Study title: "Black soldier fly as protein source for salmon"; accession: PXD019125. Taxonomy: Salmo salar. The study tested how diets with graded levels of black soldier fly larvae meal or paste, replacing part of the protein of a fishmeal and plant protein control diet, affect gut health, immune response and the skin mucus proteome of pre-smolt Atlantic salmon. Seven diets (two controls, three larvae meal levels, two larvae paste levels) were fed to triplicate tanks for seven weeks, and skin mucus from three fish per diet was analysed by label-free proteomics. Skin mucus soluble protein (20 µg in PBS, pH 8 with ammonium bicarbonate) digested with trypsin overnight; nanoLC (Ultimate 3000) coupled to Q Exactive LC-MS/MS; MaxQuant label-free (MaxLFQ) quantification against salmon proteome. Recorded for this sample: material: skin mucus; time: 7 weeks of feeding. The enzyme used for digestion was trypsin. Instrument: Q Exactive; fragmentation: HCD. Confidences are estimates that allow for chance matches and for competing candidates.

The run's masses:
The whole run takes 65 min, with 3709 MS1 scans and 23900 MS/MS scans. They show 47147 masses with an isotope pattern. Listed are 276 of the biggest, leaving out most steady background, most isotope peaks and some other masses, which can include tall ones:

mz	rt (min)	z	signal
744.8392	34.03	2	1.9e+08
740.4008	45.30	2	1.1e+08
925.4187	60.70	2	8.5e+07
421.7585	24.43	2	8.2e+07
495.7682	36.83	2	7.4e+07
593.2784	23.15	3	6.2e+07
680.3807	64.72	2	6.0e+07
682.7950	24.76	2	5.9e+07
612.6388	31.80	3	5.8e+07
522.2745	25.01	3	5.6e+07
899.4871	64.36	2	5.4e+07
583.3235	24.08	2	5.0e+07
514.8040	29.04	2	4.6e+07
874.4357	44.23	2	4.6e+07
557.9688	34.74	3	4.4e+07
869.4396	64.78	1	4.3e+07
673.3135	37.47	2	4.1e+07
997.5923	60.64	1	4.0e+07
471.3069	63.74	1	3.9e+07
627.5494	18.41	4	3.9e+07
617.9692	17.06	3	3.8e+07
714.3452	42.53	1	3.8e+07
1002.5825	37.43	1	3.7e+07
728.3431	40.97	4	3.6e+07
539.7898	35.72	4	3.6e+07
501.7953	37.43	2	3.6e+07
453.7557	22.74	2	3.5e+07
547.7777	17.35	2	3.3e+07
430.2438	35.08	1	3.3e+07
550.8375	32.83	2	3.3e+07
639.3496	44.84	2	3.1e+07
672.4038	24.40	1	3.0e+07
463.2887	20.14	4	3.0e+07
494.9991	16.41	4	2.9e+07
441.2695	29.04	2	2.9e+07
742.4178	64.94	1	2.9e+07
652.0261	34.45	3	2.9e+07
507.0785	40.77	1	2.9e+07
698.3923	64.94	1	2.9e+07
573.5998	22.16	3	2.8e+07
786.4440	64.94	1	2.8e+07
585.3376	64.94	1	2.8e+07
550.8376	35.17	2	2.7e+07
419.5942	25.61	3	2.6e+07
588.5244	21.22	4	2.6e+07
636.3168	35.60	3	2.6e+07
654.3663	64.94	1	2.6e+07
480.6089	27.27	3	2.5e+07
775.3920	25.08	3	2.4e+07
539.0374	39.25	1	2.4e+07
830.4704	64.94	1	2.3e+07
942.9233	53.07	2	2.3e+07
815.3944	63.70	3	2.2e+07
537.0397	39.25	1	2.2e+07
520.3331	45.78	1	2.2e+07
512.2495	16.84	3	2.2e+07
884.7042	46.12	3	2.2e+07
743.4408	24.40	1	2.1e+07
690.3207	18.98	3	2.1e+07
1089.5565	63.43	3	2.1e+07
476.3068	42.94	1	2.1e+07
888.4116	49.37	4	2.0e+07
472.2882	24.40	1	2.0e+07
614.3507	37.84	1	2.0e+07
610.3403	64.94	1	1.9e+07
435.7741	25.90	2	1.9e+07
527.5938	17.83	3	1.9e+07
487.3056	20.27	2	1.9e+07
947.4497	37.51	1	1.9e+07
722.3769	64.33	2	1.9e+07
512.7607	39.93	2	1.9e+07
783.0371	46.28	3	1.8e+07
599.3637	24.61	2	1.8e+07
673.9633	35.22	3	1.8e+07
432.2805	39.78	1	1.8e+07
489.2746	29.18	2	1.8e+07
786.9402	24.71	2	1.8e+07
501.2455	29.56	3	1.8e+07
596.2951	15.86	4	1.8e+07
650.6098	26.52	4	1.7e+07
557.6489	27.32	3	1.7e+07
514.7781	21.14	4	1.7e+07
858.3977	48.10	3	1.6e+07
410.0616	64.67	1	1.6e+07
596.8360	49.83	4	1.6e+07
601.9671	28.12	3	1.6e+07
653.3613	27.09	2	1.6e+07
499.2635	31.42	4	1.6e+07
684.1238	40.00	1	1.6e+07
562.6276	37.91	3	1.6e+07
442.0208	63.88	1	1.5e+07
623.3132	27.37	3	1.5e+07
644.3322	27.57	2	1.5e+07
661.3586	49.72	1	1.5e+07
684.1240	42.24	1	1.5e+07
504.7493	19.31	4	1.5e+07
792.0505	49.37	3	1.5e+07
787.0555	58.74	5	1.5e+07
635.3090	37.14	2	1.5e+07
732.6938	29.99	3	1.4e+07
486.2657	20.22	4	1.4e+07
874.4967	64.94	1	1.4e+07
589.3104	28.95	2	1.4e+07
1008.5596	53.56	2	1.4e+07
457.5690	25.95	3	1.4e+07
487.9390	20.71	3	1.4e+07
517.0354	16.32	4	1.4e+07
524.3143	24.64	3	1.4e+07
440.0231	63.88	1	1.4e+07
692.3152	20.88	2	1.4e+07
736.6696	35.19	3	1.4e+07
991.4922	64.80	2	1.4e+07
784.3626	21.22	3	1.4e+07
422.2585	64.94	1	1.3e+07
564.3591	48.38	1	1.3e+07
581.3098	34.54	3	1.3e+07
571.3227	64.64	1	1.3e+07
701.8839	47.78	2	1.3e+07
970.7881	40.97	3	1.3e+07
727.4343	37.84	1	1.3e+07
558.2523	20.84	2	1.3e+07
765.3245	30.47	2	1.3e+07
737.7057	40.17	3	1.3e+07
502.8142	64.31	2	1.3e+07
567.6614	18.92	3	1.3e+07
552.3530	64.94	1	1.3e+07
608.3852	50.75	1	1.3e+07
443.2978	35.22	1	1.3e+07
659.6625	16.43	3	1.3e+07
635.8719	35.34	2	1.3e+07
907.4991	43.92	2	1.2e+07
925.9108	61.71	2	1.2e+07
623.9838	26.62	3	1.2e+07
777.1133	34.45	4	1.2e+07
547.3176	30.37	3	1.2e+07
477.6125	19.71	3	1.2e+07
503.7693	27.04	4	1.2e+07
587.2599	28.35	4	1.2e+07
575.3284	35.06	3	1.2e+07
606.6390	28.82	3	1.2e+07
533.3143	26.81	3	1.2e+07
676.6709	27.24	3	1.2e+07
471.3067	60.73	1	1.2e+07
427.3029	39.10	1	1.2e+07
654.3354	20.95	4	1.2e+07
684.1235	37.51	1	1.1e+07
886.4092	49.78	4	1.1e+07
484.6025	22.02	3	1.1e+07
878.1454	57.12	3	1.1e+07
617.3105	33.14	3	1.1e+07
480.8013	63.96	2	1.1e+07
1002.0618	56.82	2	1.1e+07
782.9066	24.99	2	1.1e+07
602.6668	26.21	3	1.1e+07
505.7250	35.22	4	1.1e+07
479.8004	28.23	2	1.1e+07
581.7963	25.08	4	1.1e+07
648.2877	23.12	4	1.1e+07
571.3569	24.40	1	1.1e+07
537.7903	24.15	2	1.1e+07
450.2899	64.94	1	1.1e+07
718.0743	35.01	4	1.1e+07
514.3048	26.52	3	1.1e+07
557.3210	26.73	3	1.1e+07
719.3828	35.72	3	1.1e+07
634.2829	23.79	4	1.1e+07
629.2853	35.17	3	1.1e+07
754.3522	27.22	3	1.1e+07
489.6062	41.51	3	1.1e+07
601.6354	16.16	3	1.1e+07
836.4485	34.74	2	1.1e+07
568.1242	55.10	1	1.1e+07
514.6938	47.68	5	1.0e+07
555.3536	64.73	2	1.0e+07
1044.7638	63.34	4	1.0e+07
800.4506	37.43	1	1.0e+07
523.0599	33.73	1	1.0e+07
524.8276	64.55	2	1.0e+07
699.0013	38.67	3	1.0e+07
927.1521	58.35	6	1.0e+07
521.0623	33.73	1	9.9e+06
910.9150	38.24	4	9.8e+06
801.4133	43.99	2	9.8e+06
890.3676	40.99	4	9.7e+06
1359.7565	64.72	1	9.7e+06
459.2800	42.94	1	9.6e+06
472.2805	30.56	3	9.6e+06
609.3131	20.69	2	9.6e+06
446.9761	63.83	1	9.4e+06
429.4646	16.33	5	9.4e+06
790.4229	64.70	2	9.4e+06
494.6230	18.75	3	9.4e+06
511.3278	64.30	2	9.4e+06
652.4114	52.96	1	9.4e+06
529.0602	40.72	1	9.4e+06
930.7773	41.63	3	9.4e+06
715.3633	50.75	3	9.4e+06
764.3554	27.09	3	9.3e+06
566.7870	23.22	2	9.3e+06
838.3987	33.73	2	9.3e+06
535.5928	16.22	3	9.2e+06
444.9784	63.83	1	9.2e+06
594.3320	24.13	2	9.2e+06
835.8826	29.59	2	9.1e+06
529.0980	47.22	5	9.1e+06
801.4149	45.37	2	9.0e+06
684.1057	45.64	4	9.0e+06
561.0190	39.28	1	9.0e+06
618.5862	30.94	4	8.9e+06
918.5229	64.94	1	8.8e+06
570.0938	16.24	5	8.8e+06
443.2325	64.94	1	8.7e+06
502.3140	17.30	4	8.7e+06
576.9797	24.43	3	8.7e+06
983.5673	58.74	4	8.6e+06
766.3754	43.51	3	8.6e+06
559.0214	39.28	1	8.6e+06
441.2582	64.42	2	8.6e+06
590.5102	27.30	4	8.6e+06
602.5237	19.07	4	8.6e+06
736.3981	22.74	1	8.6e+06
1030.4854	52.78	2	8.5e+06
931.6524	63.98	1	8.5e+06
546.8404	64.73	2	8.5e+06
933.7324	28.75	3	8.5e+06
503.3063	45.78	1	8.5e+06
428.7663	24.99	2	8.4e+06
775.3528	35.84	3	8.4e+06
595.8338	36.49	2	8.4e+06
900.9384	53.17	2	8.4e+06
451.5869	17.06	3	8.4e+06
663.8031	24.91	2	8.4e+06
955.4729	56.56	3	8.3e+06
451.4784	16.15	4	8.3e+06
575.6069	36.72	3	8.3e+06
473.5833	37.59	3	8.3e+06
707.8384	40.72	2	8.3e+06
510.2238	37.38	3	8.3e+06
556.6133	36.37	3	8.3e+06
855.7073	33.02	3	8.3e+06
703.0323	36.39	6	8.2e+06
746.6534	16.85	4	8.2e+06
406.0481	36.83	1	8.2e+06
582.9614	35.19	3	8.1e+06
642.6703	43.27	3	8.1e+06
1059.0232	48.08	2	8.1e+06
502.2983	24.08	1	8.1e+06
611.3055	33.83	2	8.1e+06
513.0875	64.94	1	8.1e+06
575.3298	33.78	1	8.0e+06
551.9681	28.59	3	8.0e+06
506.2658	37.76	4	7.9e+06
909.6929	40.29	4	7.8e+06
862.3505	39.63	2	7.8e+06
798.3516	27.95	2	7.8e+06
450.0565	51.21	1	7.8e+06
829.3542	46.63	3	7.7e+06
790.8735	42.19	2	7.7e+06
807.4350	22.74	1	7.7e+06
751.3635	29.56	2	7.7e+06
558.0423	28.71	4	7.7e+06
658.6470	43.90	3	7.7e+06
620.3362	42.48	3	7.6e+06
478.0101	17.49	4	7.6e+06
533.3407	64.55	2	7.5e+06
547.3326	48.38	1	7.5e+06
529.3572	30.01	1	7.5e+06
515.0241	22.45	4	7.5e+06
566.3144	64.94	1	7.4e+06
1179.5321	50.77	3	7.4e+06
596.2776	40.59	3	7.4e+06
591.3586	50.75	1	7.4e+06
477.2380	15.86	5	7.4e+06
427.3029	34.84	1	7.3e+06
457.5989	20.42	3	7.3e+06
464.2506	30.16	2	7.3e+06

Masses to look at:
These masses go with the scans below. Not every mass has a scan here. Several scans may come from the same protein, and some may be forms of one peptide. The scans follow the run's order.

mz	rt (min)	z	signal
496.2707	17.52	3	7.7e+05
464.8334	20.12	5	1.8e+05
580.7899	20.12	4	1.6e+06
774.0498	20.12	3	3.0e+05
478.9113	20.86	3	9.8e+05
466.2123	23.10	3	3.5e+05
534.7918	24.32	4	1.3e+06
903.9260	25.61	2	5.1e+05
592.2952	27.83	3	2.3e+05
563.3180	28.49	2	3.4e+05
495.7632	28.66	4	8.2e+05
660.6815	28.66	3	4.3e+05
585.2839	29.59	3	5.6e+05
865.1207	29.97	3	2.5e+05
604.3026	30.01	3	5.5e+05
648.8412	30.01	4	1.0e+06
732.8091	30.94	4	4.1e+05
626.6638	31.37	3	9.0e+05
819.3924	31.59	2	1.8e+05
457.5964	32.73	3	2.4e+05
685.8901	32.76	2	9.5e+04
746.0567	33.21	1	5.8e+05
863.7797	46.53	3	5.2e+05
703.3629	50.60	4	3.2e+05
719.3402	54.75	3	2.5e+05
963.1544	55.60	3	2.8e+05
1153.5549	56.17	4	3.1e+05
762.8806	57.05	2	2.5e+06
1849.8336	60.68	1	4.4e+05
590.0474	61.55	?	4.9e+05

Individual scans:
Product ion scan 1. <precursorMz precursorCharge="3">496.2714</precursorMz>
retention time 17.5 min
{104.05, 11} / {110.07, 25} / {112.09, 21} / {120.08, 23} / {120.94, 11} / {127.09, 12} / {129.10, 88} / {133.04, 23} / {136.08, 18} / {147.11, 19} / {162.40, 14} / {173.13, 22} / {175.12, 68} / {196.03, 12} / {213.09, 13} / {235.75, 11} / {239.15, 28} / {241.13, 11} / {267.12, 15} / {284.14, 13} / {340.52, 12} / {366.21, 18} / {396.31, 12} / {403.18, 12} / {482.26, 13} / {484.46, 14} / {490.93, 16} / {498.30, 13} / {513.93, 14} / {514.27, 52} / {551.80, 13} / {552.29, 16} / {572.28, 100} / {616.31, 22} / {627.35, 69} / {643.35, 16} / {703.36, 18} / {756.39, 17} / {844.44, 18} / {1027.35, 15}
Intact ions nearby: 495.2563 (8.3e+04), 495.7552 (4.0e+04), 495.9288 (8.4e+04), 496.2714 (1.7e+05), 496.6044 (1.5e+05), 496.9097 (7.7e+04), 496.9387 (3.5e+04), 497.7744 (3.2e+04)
Likeliest peptide: VRELEESLARER (99%)
Peak annotations: {"112.09": "Imm-R-NH3", "175.12": "y_1", "239.15": "b_2-NH3", "366.21": "y_6(2+)", "498.30": "b_4", "514.27": "b_9(2+)", "551.80": "y_9(2+)", "616.31": "y_10(2+)", "627.35": "b_5", "756.39": "b_6"}

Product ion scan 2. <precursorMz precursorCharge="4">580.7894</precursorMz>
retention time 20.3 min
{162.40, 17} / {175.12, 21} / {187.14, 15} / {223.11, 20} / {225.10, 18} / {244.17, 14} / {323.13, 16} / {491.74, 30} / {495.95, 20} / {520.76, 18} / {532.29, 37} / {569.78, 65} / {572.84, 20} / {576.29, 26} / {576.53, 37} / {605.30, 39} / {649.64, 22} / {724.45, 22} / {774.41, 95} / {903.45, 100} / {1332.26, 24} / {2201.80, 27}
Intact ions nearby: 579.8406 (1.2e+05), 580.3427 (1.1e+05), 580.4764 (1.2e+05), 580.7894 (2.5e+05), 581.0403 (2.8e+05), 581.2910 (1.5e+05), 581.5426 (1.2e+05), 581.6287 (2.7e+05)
Likeliest peptide: HSADRNSTLVGAAHEELQQTR (90%)
Peak annotations: {"175.12": "y_1", "225.10": "b_2", "491.74": "b_9(2+)", "520.76": "y_8(2+)", "532.29": "y_4", "569.78": "b_11(2+)", "576.29": "precursor-H2O(4+)", "576.53": "precursor-NH3(4+)", "605.30": "b_12(2+)", "774.41": "y_6", "903.45": "y_7"}

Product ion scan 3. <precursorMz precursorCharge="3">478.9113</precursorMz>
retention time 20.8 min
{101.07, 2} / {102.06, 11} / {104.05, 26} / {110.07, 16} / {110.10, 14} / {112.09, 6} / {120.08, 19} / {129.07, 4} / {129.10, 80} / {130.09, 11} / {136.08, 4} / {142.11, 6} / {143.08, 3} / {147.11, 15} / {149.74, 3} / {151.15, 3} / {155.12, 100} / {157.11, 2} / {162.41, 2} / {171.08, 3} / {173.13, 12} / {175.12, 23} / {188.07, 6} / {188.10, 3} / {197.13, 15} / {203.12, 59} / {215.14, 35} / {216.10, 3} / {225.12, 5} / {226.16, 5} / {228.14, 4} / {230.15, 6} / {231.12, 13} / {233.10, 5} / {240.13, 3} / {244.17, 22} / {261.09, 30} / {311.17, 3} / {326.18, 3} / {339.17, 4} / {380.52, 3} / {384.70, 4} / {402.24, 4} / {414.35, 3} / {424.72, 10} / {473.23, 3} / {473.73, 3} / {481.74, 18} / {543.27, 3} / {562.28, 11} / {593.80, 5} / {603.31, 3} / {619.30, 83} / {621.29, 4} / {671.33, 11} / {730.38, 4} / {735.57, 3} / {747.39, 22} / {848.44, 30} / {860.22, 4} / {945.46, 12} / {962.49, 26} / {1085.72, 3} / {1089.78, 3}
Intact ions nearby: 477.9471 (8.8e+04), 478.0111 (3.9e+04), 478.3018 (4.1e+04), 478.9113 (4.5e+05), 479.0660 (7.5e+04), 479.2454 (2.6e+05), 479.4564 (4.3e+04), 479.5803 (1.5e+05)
Likeliest peptide: VMEINTKGC[Carbamidomethyl]LNR (99%)
Peak annotations: {"102.06": "Imm-E", "104.05": "Imm-M", "112.09": "Imm-R-NH3", "157.11": "y_1-H2O", "175.12": "y_1", "188.10": "internal-NT-CO", "203.12": "a_2", "216.10": "internal-NT", "228.14": "internal-IN", "230.15": "internal-TK", "231.12": "b_2", "233.10": "internal-ME-CO", "261.09": "internal-ME", "402.24": "y_3", "424.72": "y_7(2+)", "473.23": "precursor-NH3(3+)", "481.74": "y_8(2+)", "562.28": "y_4", "593.80": "y_10-H2O(2+)", "619.30": "y_5", "730.38": "y_6-NH3", "747.39": "y_6", "848.44": "y_7", "945.46": "y_8-NH3", "962.49": "y_8"}

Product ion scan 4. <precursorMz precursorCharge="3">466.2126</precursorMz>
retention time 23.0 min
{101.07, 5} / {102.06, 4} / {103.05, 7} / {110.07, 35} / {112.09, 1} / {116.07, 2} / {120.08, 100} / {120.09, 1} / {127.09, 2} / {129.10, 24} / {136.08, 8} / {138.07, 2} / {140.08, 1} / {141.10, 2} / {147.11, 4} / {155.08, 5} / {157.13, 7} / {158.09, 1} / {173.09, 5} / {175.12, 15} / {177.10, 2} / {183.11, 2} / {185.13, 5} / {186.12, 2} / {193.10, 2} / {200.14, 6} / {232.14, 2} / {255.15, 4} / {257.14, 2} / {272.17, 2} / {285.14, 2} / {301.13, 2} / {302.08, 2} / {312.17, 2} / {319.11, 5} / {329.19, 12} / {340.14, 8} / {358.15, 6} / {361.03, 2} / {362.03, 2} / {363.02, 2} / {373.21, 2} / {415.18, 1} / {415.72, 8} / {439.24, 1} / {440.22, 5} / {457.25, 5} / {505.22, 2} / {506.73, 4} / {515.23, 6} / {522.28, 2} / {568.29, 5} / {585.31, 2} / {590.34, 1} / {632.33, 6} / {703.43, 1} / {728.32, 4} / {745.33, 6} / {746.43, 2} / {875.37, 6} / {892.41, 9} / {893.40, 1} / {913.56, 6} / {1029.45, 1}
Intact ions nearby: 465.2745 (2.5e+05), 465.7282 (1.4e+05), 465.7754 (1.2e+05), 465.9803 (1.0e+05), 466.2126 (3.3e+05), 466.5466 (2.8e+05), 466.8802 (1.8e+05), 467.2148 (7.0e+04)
Likeliest peptide: FGYHFC[Carbamidomethyl]QQGPR (99%)
Peak annotations: {"101.07": "Imm-Q", "110.07": "Imm-H", "112.09": "Imm-R-NH3", "120.08": "Imm-F", "127.09": "internal-GP-CO", "136.08": "Imm-Y", "155.08": "internal-GP", "158.09": "y_1-NH3", "175.12": "y_1", "177.10": "a_2", "255.15": "y_2-NH3", "257.14": "internal-HF-CO", "272.17": "y_2", "285.14": "internal-HF", "301.13": "internal-YH", "312.17": "y_3-NH3", "329.19": "y_3", "358.15": "internal-GYH", "439.24": "y_4-H2O", "440.22": "y_4-NH3", "457.25": "y_4", "505.22": "b_4", "506.73": "y_8-NH3(2+)", "515.23": "y_8(2+)", "568.29": "y_5-NH3", "585.31": "y_5", "728.32": "y_6-NH3", "745.33": "y_6", "875.37": "y_7-NH3", "892.41": "y_7"}

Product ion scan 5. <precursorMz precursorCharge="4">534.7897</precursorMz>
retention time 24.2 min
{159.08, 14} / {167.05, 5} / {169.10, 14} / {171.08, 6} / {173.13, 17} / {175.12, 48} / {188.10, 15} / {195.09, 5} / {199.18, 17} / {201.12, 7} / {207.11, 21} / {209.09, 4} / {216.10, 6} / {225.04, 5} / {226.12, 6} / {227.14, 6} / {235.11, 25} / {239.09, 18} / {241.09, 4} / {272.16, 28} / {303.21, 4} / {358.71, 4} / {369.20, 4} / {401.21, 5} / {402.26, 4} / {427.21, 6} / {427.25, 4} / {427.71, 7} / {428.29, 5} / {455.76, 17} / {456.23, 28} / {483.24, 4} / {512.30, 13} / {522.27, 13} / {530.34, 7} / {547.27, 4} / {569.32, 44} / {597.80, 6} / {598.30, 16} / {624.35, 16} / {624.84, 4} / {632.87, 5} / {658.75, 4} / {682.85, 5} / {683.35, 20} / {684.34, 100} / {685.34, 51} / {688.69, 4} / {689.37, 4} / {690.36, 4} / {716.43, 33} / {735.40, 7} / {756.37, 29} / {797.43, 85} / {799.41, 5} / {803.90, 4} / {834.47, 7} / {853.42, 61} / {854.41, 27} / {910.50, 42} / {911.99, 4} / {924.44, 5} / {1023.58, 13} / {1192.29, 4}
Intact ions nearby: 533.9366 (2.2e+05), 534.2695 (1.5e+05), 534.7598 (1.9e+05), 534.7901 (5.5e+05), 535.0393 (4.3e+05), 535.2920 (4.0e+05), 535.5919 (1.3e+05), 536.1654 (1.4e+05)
Likeliest peptide: LSNKANEDQLLGHWQVKR (99%)
Peak annotations: {"173.13": "a_2", "175.12": "y_1", "201.12": "b_2", "303.21": "y_2", "358.71": "y_5(2+)", "401.21": "internal-SNKA", "427.25": "y_6(2+)", "455.76": "y_7(2+)", "512.30": "y_8(2+)", "530.34": "y_4", "624.35": "y_10-NH3(2+)", "632.87": "y_10(2+)", "716.43": "y_5", "803.90": "b_14(2+)", "854.41": "b_8-H2O", "910.50": "y_7", "1023.58": "y_8"}

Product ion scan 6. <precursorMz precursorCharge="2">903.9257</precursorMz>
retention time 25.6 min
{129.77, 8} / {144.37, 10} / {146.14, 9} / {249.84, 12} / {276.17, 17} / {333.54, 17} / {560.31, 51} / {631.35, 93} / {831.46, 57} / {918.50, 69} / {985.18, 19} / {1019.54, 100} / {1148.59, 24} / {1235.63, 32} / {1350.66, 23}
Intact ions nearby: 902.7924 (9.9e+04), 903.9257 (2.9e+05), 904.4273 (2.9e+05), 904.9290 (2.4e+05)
Likeliest peptide: LNDNDSETSSLAGGAVTR (99%)
Peak annotations: {"276.17": "y_2", "560.31": "y_6", "631.35": "y_7", "831.46": "y_9", "918.50": "y_10", "1019.54": "y_11", "1148.59": "y_12", "1235.63": "y_13", "1350.66": "y_14"}

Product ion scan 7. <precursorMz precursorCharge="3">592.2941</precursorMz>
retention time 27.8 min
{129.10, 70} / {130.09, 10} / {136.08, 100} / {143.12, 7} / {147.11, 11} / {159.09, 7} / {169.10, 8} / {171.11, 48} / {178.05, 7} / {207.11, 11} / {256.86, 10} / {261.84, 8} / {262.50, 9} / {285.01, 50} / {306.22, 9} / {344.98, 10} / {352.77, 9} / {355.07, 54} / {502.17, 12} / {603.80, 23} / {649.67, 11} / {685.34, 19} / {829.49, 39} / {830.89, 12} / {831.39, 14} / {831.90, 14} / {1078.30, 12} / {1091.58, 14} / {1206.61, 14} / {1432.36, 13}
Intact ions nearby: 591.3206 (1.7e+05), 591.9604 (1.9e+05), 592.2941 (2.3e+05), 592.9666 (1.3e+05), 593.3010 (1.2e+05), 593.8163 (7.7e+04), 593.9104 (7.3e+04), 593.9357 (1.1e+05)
Likeliest peptide: LGAYYDMMKDRPSVK picked at isotope +1 (99%)
Peak annotations: {"129.10": "y_1-H2O", "130.09": "y_1-NH3", "136.08": "Imm-Y", "143.12": "a_2", "147.11": "y_1", "171.11": "b_2", "603.80": "y_10(2+)", "685.34": "y_11(2+)", "829.49": "y_7", "830.89": "y_14(2+)", "831.39": "y_14(2+) isotope", "1091.58": "y_9", "1206.61": "y_10"}

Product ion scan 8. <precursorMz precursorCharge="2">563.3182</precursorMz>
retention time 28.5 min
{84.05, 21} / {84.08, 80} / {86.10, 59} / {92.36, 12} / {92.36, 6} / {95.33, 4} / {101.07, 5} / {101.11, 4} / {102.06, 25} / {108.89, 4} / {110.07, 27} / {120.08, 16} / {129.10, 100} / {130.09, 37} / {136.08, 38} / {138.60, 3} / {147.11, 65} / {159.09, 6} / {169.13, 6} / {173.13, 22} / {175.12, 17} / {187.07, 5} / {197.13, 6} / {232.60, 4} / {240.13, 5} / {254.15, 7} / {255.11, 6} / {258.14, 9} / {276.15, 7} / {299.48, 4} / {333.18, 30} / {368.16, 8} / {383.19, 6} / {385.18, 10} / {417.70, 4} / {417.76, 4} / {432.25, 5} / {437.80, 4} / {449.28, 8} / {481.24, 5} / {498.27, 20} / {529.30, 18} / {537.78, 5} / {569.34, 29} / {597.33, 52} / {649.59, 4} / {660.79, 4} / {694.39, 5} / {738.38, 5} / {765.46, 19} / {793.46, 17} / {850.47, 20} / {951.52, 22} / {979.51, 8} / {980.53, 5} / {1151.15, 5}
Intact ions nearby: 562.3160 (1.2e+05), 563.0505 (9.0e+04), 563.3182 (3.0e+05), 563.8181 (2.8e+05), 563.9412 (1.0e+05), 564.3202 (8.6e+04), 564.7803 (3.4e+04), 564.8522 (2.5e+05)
Likeliest peptide: [Acetyl]-ADRIVPVGEK (99%)
Peak annotations: {"84.05": "Imm-E-H2O", "84.08": "Imm-K-NH3", "86.10": "Imm-L/I", "101.11": "Imm-K", "102.06": "Imm-E", "129.10": "y_1-H2O", "130.09": "y_1-NH3", "147.11": "y_1", "169.13": "internal-VP-CO", "187.07": "internal-GE", "197.13": "internal-VP", "254.15": "internal-PVG", "258.14": "y_2-H2O", "276.15": "y_2", "333.18": "y_3", "368.16": "b_3-NH3", "383.19": "internal-PVGE", "385.18": "b_3", "432.25": "y_4", "449.28": "y_8(2+)", "481.24": "b_4-NH3", "498.27": "b_4", "529.30": "y_5", "569.34": "a_5", "597.33": "b_5", "694.39": "b_6", "765.46": "a_7", "793.46": "b_7", "850.47": "b_8", "951.52": "a_9", "979.51": "b_9"}

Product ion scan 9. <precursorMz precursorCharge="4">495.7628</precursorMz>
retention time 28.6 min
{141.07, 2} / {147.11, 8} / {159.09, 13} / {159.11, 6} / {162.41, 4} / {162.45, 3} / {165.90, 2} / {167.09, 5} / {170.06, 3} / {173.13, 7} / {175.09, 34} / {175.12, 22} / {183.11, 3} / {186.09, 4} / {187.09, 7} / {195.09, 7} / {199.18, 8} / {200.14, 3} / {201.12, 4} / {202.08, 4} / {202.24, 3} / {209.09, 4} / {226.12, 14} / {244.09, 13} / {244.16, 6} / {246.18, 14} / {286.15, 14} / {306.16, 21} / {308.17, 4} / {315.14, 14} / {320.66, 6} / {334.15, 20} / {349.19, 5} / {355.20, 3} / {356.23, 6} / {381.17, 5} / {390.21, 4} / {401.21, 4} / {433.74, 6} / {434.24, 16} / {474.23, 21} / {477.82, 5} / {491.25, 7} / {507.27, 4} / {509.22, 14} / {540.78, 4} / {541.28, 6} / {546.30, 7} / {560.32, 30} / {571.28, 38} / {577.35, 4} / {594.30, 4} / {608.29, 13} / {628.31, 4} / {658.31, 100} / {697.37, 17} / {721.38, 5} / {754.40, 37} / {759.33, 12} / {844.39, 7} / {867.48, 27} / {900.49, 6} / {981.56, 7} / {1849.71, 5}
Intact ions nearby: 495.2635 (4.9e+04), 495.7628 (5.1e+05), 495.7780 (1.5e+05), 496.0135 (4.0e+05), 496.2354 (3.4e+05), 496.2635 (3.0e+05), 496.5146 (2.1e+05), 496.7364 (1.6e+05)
Against scan 5, this peptide measures about 156.11 Da lighter. Shared peaks include that scan's b_2. Moved by the same mass, divided by the ion's charge: scan 5's y_2 to 147.11 (y_1 here), y_5 to 560.32 (y_4 here), y_6(2+) to 349.19 (y_5(2+) here), y_7 to 754.40 (y_6 here), y_8 to 867.48 (y_7 here).
Likeliest peptide: LSNKANEDQLLGHWQVK (90%)
Peak annotations: {"147.11": "y_1", "159.09": "Imm-W", "173.13": "a_2", "183.11": "b_2-H2O", "201.12": "b_2", "246.18": "y_2", "306.16": "b_6-NH3(2+)", "308.17": "internal-LGH", "349.19": "y_5(2+)", "356.23": "y_3-H2O", "381.17": "internal-GHW", "401.21": "internal-SNKA", "434.24": "y_7(2+)", "491.25": "precursor-H2O(4+)", "509.22": "internal-GHWQ", "546.30": "y_9-NH3(2+)", "560.32": "y_4", "697.37": "y_5", "754.40": "y_6", "867.48": "y_7"}

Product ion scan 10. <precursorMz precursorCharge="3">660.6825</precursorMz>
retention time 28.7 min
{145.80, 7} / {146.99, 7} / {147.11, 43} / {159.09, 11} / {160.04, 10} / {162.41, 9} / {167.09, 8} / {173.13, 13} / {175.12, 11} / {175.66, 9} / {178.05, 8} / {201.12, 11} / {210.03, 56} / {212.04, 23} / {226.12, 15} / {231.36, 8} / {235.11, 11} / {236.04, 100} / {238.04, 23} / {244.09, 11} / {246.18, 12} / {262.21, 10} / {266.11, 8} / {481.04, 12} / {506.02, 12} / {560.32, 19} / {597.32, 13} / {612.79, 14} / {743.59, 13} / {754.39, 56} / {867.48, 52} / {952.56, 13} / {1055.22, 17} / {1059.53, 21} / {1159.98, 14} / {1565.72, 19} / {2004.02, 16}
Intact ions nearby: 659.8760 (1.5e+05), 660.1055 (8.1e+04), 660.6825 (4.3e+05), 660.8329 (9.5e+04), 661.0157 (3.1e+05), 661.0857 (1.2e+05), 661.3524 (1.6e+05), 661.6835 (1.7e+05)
The same neutral mass as scan 9, at another charge and at about the same time. Shared peaks include scan 9's b_2, y_1, y_2, y_4, y_6 and y_7.
Likeliest peptide: LSNKANEDQLLGHWQVK (90%)
Peak annotations: {"147.11": "y_1", "159.09": "Imm-W", "173.13": "a_2", "201.12": "b_2", "246.18": "y_2", "560.32": "y_4", "754.39": "y_6", "867.48": "y_7"}

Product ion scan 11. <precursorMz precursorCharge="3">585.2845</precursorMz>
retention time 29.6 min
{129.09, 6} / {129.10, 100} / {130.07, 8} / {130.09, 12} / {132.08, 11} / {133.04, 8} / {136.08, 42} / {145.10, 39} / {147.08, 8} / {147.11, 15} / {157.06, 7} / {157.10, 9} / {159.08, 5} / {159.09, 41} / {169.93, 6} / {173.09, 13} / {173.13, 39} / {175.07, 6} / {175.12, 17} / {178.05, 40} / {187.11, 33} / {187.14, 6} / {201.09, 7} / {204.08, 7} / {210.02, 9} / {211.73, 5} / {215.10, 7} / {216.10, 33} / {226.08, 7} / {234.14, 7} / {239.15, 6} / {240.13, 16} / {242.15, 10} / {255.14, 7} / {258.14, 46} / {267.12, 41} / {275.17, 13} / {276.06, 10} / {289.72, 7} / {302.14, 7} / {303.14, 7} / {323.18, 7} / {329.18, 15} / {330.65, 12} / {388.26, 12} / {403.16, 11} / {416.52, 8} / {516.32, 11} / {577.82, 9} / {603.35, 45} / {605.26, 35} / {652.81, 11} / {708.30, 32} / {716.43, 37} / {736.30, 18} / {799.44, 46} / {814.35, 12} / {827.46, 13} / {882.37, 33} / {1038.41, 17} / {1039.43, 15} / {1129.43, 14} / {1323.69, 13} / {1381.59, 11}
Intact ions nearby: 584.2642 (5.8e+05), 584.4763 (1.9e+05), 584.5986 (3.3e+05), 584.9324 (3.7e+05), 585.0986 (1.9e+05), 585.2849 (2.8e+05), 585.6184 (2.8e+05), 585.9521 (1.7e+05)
Likeliest peptide: MRMEGMSSQLSQLQK (99%)
Peak annotations: {"129.10": "y_1-H2O", "130.09": "y_1-NH3", "147.11": "y_1", "258.14": "y_2-NH3", "275.17": "y_2", "303.14": "b_5(2+)", "329.18": "internal-SQL", "388.26": "y_3", "403.16": "b_7-H2O(2+)", "516.32": "y_4", "603.35": "y_5", "605.26": "b_5", "708.30": "a_6", "716.43": "y_6", "736.30": "b_6", "827.46": "y_7-NH3", "1038.41": "b_9"}

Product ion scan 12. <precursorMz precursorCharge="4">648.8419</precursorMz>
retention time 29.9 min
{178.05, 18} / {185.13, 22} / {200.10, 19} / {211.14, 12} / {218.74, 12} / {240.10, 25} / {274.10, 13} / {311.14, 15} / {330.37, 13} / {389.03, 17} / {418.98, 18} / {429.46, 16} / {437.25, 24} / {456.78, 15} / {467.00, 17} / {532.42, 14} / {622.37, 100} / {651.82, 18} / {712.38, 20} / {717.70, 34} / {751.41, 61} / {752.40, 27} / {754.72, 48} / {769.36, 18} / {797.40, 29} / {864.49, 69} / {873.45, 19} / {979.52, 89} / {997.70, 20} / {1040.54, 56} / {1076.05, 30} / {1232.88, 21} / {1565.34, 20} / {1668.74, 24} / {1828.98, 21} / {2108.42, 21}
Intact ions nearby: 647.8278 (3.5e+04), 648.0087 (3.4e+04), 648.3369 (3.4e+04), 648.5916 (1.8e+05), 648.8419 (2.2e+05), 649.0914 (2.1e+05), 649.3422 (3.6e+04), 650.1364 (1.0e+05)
Likeliest peptide: IAQQASASGRVTVDEVDLEGKYVR picked at isotope +1 (90%)
Peak annotations: {"185.13": "b_2", "200.10": "internal-AQ", "437.25": "y_3", "622.37": "y_5", "717.70": "y_20(3+)", "751.41": "y_6", "864.49": "y_7", "979.52": "y_8", "1040.54": "y_19(2+)", "1076.05": "y_20(2+)"}

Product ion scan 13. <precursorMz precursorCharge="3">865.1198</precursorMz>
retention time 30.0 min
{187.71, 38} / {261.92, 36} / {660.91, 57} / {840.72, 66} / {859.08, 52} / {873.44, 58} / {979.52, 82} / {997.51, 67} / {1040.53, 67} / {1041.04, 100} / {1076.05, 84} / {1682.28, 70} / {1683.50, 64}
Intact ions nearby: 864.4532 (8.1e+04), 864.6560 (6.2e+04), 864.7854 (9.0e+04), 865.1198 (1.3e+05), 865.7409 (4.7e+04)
Likeliest peptide: IAQQASASGRVTVDEVDLEGKYVR picked at isotope +2 (60%); alternatively another sequence or form (40%)
Peak annotations: {"979.52": "y_8", "1040.53": "y_19(2+)", "1041.04": "y_19(2+) isotope", "1076.05": "y_20(2+)"}

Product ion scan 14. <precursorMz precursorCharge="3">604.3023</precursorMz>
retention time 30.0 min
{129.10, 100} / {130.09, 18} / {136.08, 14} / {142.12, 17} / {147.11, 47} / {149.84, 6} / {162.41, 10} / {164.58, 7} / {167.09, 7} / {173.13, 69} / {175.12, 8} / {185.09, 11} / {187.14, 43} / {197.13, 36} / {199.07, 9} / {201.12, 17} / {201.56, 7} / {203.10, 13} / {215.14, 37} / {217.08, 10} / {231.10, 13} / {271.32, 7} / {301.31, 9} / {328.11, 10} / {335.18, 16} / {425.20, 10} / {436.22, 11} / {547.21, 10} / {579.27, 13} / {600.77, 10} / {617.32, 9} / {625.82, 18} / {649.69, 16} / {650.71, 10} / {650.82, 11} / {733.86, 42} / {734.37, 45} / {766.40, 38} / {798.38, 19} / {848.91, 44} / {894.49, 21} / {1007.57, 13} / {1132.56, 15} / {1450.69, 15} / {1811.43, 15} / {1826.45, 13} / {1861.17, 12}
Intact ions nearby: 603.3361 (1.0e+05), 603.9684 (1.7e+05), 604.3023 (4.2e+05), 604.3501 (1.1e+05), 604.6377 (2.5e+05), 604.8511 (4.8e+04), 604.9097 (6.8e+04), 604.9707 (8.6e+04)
Likeliest peptide: ITESETEISREVTGMK picked at isotope +1 (90%)
Peak annotations: {"129.10": "y_1-H2O", "130.09": "y_1-NH3", "147.11": "y_1", "187.14": "a_2", "197.13": "b_2-H2O", "215.14": "b_2", "335.18": "y_3", "436.22": "y_4", "617.32": "y_11-NH3(2+)", "625.82": "y_11(2+)", "733.86": "y_13(2+)", "734.37": "y_13(2+) isotope", "798.38": "y_14(2+)", "848.91": "y_15(2+)", "1132.56": "y_10-NH3"}

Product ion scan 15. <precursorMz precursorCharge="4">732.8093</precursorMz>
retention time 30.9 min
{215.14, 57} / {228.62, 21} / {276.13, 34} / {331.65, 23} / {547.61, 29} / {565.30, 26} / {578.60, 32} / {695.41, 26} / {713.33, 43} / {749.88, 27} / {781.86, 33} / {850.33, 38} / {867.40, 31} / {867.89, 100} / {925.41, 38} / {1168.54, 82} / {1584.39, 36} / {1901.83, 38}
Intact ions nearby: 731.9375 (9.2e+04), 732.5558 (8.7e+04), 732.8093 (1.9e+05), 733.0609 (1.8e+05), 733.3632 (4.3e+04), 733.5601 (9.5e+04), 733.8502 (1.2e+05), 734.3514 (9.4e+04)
Likeliest peptide: TLFQEDDDDDGNHSAC[Carbamidomethyl]GVDRDYNLR picked at isotope +1 (60%); alternatively another sequence or form (40%)
Peak annotations: {"215.14": "b_2", "565.30": "y_4", "578.60": "y_15(3+)", "713.33": "y_12(2+)", "781.86": "y_13(2+)", "867.40": "y_15(2+)"}

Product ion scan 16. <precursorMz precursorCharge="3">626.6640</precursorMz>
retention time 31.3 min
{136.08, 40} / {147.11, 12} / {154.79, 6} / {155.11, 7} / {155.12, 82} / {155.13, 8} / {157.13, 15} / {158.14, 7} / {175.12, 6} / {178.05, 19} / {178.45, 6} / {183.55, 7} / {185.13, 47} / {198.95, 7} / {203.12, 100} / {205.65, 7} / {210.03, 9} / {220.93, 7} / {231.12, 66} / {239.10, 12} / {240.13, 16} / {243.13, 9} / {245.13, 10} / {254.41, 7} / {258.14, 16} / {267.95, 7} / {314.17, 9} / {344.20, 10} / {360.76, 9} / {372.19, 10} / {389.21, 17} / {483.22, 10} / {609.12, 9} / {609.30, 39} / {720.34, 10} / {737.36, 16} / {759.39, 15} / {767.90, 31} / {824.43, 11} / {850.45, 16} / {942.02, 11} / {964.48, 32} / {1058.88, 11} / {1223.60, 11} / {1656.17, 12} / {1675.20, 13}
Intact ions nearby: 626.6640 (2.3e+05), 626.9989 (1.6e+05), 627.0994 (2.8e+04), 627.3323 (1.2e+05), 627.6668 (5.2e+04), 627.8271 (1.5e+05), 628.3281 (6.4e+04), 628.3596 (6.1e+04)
Likeliest peptide: VMIALEEKNLQGYNQK (99%)
Peak annotations: {"136.08": "Imm-Y", "147.11": "y_1", "157.13": "internal-IA-CO", "185.13": "internal-IA", "203.12": "a_2", "231.12": "b_2", "243.13": "internal-LE", "245.13": "internal-MI", "258.14": "y_2-NH3", "314.17": "internal-ALE", "344.20": "b_3", "372.19": "y_3-NH3", "389.21": "y_3", "609.30": "y_5", "720.34": "y_6-NH3", "737.36": "y_6", "759.39": "y_13-NH3(2+)", "767.90": "y_13(2+)", "824.43": "y_14(2+)", "850.45": "y_7", "964.48": "y_8"}

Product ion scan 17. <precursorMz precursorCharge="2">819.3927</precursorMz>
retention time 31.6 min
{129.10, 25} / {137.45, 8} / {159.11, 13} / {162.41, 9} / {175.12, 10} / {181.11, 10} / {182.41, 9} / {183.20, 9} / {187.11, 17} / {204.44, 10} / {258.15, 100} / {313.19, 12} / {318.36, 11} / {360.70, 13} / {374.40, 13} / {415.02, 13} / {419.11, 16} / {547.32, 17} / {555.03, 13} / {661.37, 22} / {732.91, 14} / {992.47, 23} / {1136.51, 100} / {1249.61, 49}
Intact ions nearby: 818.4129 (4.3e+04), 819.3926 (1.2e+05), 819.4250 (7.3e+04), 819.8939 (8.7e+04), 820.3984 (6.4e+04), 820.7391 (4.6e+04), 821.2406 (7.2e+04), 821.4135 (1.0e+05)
Likeliest peptide: SVAMLGSSEDNTALSR (99%)
Peak annotations: {"159.11": "a_2", "175.12": "y_1", "187.11": "b_2", "258.15": "b_3", "547.32": "y_5", "661.37": "y_6", "992.47": "y_9", "1136.51": "y_11", "1249.61": "y_12"}

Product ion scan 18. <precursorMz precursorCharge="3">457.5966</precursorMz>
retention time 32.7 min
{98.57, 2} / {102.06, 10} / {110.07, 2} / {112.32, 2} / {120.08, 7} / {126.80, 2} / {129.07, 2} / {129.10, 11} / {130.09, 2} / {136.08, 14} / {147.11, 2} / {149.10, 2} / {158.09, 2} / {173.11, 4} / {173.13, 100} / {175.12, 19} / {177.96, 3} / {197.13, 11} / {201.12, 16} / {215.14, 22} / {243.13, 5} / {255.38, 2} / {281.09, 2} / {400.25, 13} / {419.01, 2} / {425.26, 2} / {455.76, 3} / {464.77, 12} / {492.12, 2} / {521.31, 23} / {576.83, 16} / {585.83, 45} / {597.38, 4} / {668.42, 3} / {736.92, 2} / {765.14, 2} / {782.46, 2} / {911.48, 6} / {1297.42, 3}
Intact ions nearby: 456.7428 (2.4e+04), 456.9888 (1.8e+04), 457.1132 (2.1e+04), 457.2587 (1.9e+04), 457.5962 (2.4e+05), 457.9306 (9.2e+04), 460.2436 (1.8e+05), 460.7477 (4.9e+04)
Likeliest peptide: SLEIENAGLRLR (90%)
Peak annotations: {"102.06": "Imm-E", "129.07": "internal-AG", "158.09": "y_1-NH3", "173.13": "a_2", "175.12": "y_1", "201.12": "b_2", "215.14": "internal-LE-CO", "243.13": "internal-LE", "400.25": "y_7(2+)", "464.77": "y_8(2+)", "521.31": "y_9(2+)", "576.83": "y_10-H2O(2+)", "585.83": "y_10(2+)", "597.38": "y_5-NH3", "668.42": "y_6-NH3", "782.46": "y_7-NH3"}

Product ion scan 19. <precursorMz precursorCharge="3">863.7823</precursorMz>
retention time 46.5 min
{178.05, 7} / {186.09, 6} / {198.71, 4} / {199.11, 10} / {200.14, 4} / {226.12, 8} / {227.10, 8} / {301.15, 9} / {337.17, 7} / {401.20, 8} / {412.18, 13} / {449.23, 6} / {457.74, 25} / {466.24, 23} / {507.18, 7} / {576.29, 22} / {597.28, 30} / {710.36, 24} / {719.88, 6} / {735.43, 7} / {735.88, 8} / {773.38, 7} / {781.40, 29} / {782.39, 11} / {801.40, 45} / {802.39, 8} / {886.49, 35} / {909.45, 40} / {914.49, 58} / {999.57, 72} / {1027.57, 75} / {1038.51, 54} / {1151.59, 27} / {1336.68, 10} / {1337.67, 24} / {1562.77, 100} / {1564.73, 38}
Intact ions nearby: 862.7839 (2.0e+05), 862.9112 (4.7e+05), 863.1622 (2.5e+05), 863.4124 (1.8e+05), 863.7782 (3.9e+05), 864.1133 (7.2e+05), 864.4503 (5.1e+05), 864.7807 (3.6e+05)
Likeliest peptide: FRSQGPQLIPEGQLEQALMYQR (99%)
Peak annotations: {"186.09": "internal-QG", "199.11": "internal-PE-CO", "226.12": "internal-PQ", "227.10": "internal-PE", "337.17": "b_6(2+)", "401.20": "b_7(2+)", "412.18": "internal-PEGQ", "449.23": "b_8-NH3(2+)", "457.74": "b_8(2+)", "466.24": "y_3", "576.29": "b_5", "597.28": "y_4", "710.36": "y_5", "719.88": "b_13(2+)", "773.38": "y_13-NH3(2+)", "781.40": "y_6", "801.40": "b_7", "886.49": "a_8", "909.45": "y_7", "914.49": "b_8", "999.57": "a_9", "1027.57": "b_9", "1038.51": "y_8", "1151.59": "y_9", "1336.68": "y_11", "1562.77": "y_13"}

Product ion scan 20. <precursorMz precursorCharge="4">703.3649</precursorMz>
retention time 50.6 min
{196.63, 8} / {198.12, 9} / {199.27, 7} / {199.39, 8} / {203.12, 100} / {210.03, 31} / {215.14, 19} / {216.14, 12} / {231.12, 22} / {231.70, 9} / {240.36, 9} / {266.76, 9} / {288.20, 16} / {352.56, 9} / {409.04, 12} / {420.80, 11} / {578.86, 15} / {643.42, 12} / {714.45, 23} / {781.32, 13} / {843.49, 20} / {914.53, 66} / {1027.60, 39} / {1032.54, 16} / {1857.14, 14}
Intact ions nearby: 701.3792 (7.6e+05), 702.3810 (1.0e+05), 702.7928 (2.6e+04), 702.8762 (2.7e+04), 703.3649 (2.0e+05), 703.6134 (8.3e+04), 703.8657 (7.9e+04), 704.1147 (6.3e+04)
Likeliest peptide: MVEIDSAGTKQDYESKLAEALIELR picked at isotope +1 (90%)
Peak annotations: {"198.12": "internal-SK-H2O", "203.12": "a_2", "216.14": "internal-SK", "231.12": "b_2", "288.20": "y_2", "643.42": "y_5", "714.45": "y_6", "843.49": "y_7", "914.53": "y_8", "1027.60": "y_9", "1032.54": "y_18(2+)"}

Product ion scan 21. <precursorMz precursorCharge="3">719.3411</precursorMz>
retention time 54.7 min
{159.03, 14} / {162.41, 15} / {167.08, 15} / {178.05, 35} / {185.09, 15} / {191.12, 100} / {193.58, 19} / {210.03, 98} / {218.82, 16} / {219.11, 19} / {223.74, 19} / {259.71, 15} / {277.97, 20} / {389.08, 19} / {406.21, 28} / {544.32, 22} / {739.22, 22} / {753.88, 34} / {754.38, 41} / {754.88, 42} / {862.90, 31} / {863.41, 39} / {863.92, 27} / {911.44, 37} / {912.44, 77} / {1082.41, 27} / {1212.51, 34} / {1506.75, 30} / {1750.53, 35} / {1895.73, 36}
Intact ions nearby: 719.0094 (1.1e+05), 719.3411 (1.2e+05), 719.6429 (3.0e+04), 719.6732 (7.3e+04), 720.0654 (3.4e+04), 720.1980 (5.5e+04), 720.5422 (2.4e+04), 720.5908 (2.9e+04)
Likeliest peptide: AFDPSMPMTMRELLEMGAK picked at isotope +1 (90%)
Peak annotations: {"191.12": "a_2", "219.11": "b_2", "406.21": "y_4", "753.88": "y_13(2+)", "754.38": "y_13(2+) isotope", "754.88": "y_13(2+) 2nd isotope", "911.44": "y_16(2+)", "1506.75": "y_13"}

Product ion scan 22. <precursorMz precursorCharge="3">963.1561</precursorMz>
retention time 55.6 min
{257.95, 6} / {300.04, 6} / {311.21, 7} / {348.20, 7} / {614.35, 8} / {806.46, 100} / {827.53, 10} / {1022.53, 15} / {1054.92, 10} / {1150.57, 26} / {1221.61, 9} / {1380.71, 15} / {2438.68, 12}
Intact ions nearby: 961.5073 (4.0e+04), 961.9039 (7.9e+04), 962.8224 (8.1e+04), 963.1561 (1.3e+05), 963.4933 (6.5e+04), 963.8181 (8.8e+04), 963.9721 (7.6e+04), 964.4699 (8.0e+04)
Likeliest peptide: TFDSFC[Carbamidomethyl]PLGPALVTTSAVTDPHNLGIR picked at isotope +1 (60%); alternatively another sequence or form (40%)
Peak annotations: {"806.46": "y_7", "1022.53": "y_9", "1380.71": "y_13"}

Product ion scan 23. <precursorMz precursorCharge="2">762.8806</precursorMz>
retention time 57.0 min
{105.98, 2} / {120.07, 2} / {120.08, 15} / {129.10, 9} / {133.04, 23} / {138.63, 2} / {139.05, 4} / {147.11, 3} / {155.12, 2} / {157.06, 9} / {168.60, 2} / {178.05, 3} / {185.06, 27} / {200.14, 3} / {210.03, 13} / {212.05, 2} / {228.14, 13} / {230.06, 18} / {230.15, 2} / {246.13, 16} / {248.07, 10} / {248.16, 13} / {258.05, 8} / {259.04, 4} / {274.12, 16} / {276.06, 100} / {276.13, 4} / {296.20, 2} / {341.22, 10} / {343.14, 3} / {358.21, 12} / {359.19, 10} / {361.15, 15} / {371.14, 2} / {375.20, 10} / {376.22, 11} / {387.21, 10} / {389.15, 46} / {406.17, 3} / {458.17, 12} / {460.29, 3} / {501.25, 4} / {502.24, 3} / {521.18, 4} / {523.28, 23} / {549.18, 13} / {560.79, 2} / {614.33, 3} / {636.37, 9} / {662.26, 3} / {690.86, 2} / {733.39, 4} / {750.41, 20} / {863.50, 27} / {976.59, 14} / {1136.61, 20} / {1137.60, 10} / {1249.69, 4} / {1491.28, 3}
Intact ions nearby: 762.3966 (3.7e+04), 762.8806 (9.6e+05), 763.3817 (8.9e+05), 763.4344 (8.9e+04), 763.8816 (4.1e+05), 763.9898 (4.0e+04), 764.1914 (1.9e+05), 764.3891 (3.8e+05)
Likeliest peptide: C[Carbamidomethyl]DIC[Carbamidomethyl]ILNLFQTK (99%)
Peak annotations: {"120.08": "Imm-F", "129.10": "y_1-H2O", "133.04": "a_1", "147.11": "y_1", "200.14": "internal-LN-CO", "228.14": "internal-LN", "230.15": "y_2-H2O", "246.13": "internal-IC[Carbamidomethyl]-CO", "248.07": "a_2", "248.16": "y_2", "258.05": "b_2-H2O", "274.12": "internal-IC[Carbamidomethyl]", "276.06": "b_2", "276.13": "internal-FQ", "341.22": "internal-ILN", "358.21": "y_3-H2O", "359.19": "y_3-NH3", "361.15": "a_3", "371.14": "b_3-H2O", "375.20": "internal-NLF", "376.22": "y_3", "387.21": "internal-IC[Carbamidomethyl]I", "389.15": "b_3", "501.25": "internal-C[Carbamidomethyl]ILN", "502.24": "internal-DIC[Carbamidomethyl]I", "521.18": "a_4", "523.28": "y_4", "549.18": "b_4", "636.37": "y_5", "662.26": "b_5", "733.39": "y_6-NH3", "750.41": "y_6", "863.50": "y_7", "976.59": "y_8", "1136.61": "y_9", "1249.69": "y_10"}

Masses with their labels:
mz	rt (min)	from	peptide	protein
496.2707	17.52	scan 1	VRELEESLARER	Lamin-A-like (A0A1S3RVF7)
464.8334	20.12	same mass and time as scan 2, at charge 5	HSADRNSTLVGAAHEELQQTR	Lamin-A-like (A0A1S3RVF7)
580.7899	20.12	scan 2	HSADRNSTLVGAAHEELQQTR	Lamin-A-like (A0A1S3RVF7)
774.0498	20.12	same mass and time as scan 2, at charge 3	HSADRNSTLVGAAHEELQQTR	Lamin-A-like (A0A1S3RVF7)
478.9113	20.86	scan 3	VMEINTKGC[Carbamidomethyl]LNR	Sperm acrosome membrane-associated protein 4 (A0ABM3E376)
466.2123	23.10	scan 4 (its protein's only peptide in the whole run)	FGYHFC[Carbamidomethyl]QQGPR	TMOD3 (rests on one peptide)
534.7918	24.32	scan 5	LSNKANEDQLLGHWQVKR	Lamin-A-like (A0A1S3RVF7)
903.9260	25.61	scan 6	LNDNDSETSSLAGGAVTR	Lamin-A-like (A0A1S3RVF7)
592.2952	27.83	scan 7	LGAYYDMMKDRPSVK picked at isotope +1	GSTA
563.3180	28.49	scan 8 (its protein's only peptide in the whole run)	[Acetyl]-ADRIVPVGEK	ATPK (rests on one peptide)
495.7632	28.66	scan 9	LSNKANEDQLLGHWQVK	Lamin-A-like (A0A1S3RVF7)
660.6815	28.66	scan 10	LSNKANEDQLLGHWQVK	Lamin-A-like (A0A1S3RVF7)
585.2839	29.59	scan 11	MRMEGMSSQLSQLQK	a variant or close relative of Lamin-A-like (A0A1S3RVF7)
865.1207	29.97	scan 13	IAQQASASGRVTVDEVDLEGKYVR picked at isotope +2 (uncertain)	Lamin-A-like (A0A1S3RVF7), if the peptide is right
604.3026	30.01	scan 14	ITESETEISREVTGMK picked at isotope +1	Lamin-A-like (A0A1S3RVF7)
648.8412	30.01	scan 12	IAQQASASGRVTVDEVDLEGKYVR picked at isotope +1	Lamin-A-like (A0A1S3RVF7)
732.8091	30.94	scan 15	TLFQEDDDDDGNHSAC[Carbamidomethyl]GVDRDYNLR picked at isotope +1 (uncertain)	Lamin-A-like (A0A1S3RVF7), if the peptide is right
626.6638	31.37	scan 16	VMIALEEKNLQGYNQK	GSTA
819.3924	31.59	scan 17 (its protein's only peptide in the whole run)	SVAMLGSSEDNTALSR	snx1a (rests on one peptide)
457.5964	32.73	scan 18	SLEIENAGLRLR	Lamin-A-like (A0A1S3RVF7)
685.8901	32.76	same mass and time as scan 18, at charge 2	SLEIENAGLRLR	Lamin-A-like (A0A1S3RVF7)
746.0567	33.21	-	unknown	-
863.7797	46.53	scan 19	FRSQGPQLIPEGQLEQALMYQR	GSTA
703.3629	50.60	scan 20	MVEIDSAGTKQDYESKLAEALIELR picked at isotope +1	a variant or close relative of Lamin-A-like (A0A1S3RVF7)
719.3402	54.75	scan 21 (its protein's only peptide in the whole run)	AFDPSMPMTMRELLEMGAK picked at isotope +1	Fumarylacetoacetate hydrolase domain-containing protein 2-like isoform X1 (A0A1S3PFC9) (rests on one peptide)
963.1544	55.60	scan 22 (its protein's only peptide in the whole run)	TFDSFC[Carbamidomethyl]PLGPALVTTSAVTDPHNLGIR picked at isotope +1 (uncertain)	Fumarylacetoacetate hydrolase domain-containing protein 2-like isoform X1 (A0A1S3PFC9), if the peptide is right (rests on one peptide)
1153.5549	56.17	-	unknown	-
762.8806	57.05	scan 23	C[Carbamidomethyl]DIC[Carbamidomethyl]ILNLFQTK	Sperm acrosome membrane-associated protein 4 (A0ABM3E376)
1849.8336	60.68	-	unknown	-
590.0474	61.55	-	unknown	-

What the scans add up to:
- Scans 1, 2, 5, 6, 9, 10, 11, 12, 14, 18 and 20: 10 peptides of Lamin-A-like (LOC106605311, A0A1S3RVF7) or of its close relatives. Scans 13 and 15 may belong here too.
- Scans 3 and 23: 2 peptides of Sperm acrosome membrane-associated protein 4 (LOC106588217, A0ABM3E376). These scans cover residues 26-37 and 56-67 of its 125 residues.
- Scans 7, 16 and 19: 3 peptides of Glutathione S-transferase A (GSTA, B9ENS1). These scans cover residues 19-34, 81-102 and 192-206 of its 226 residues.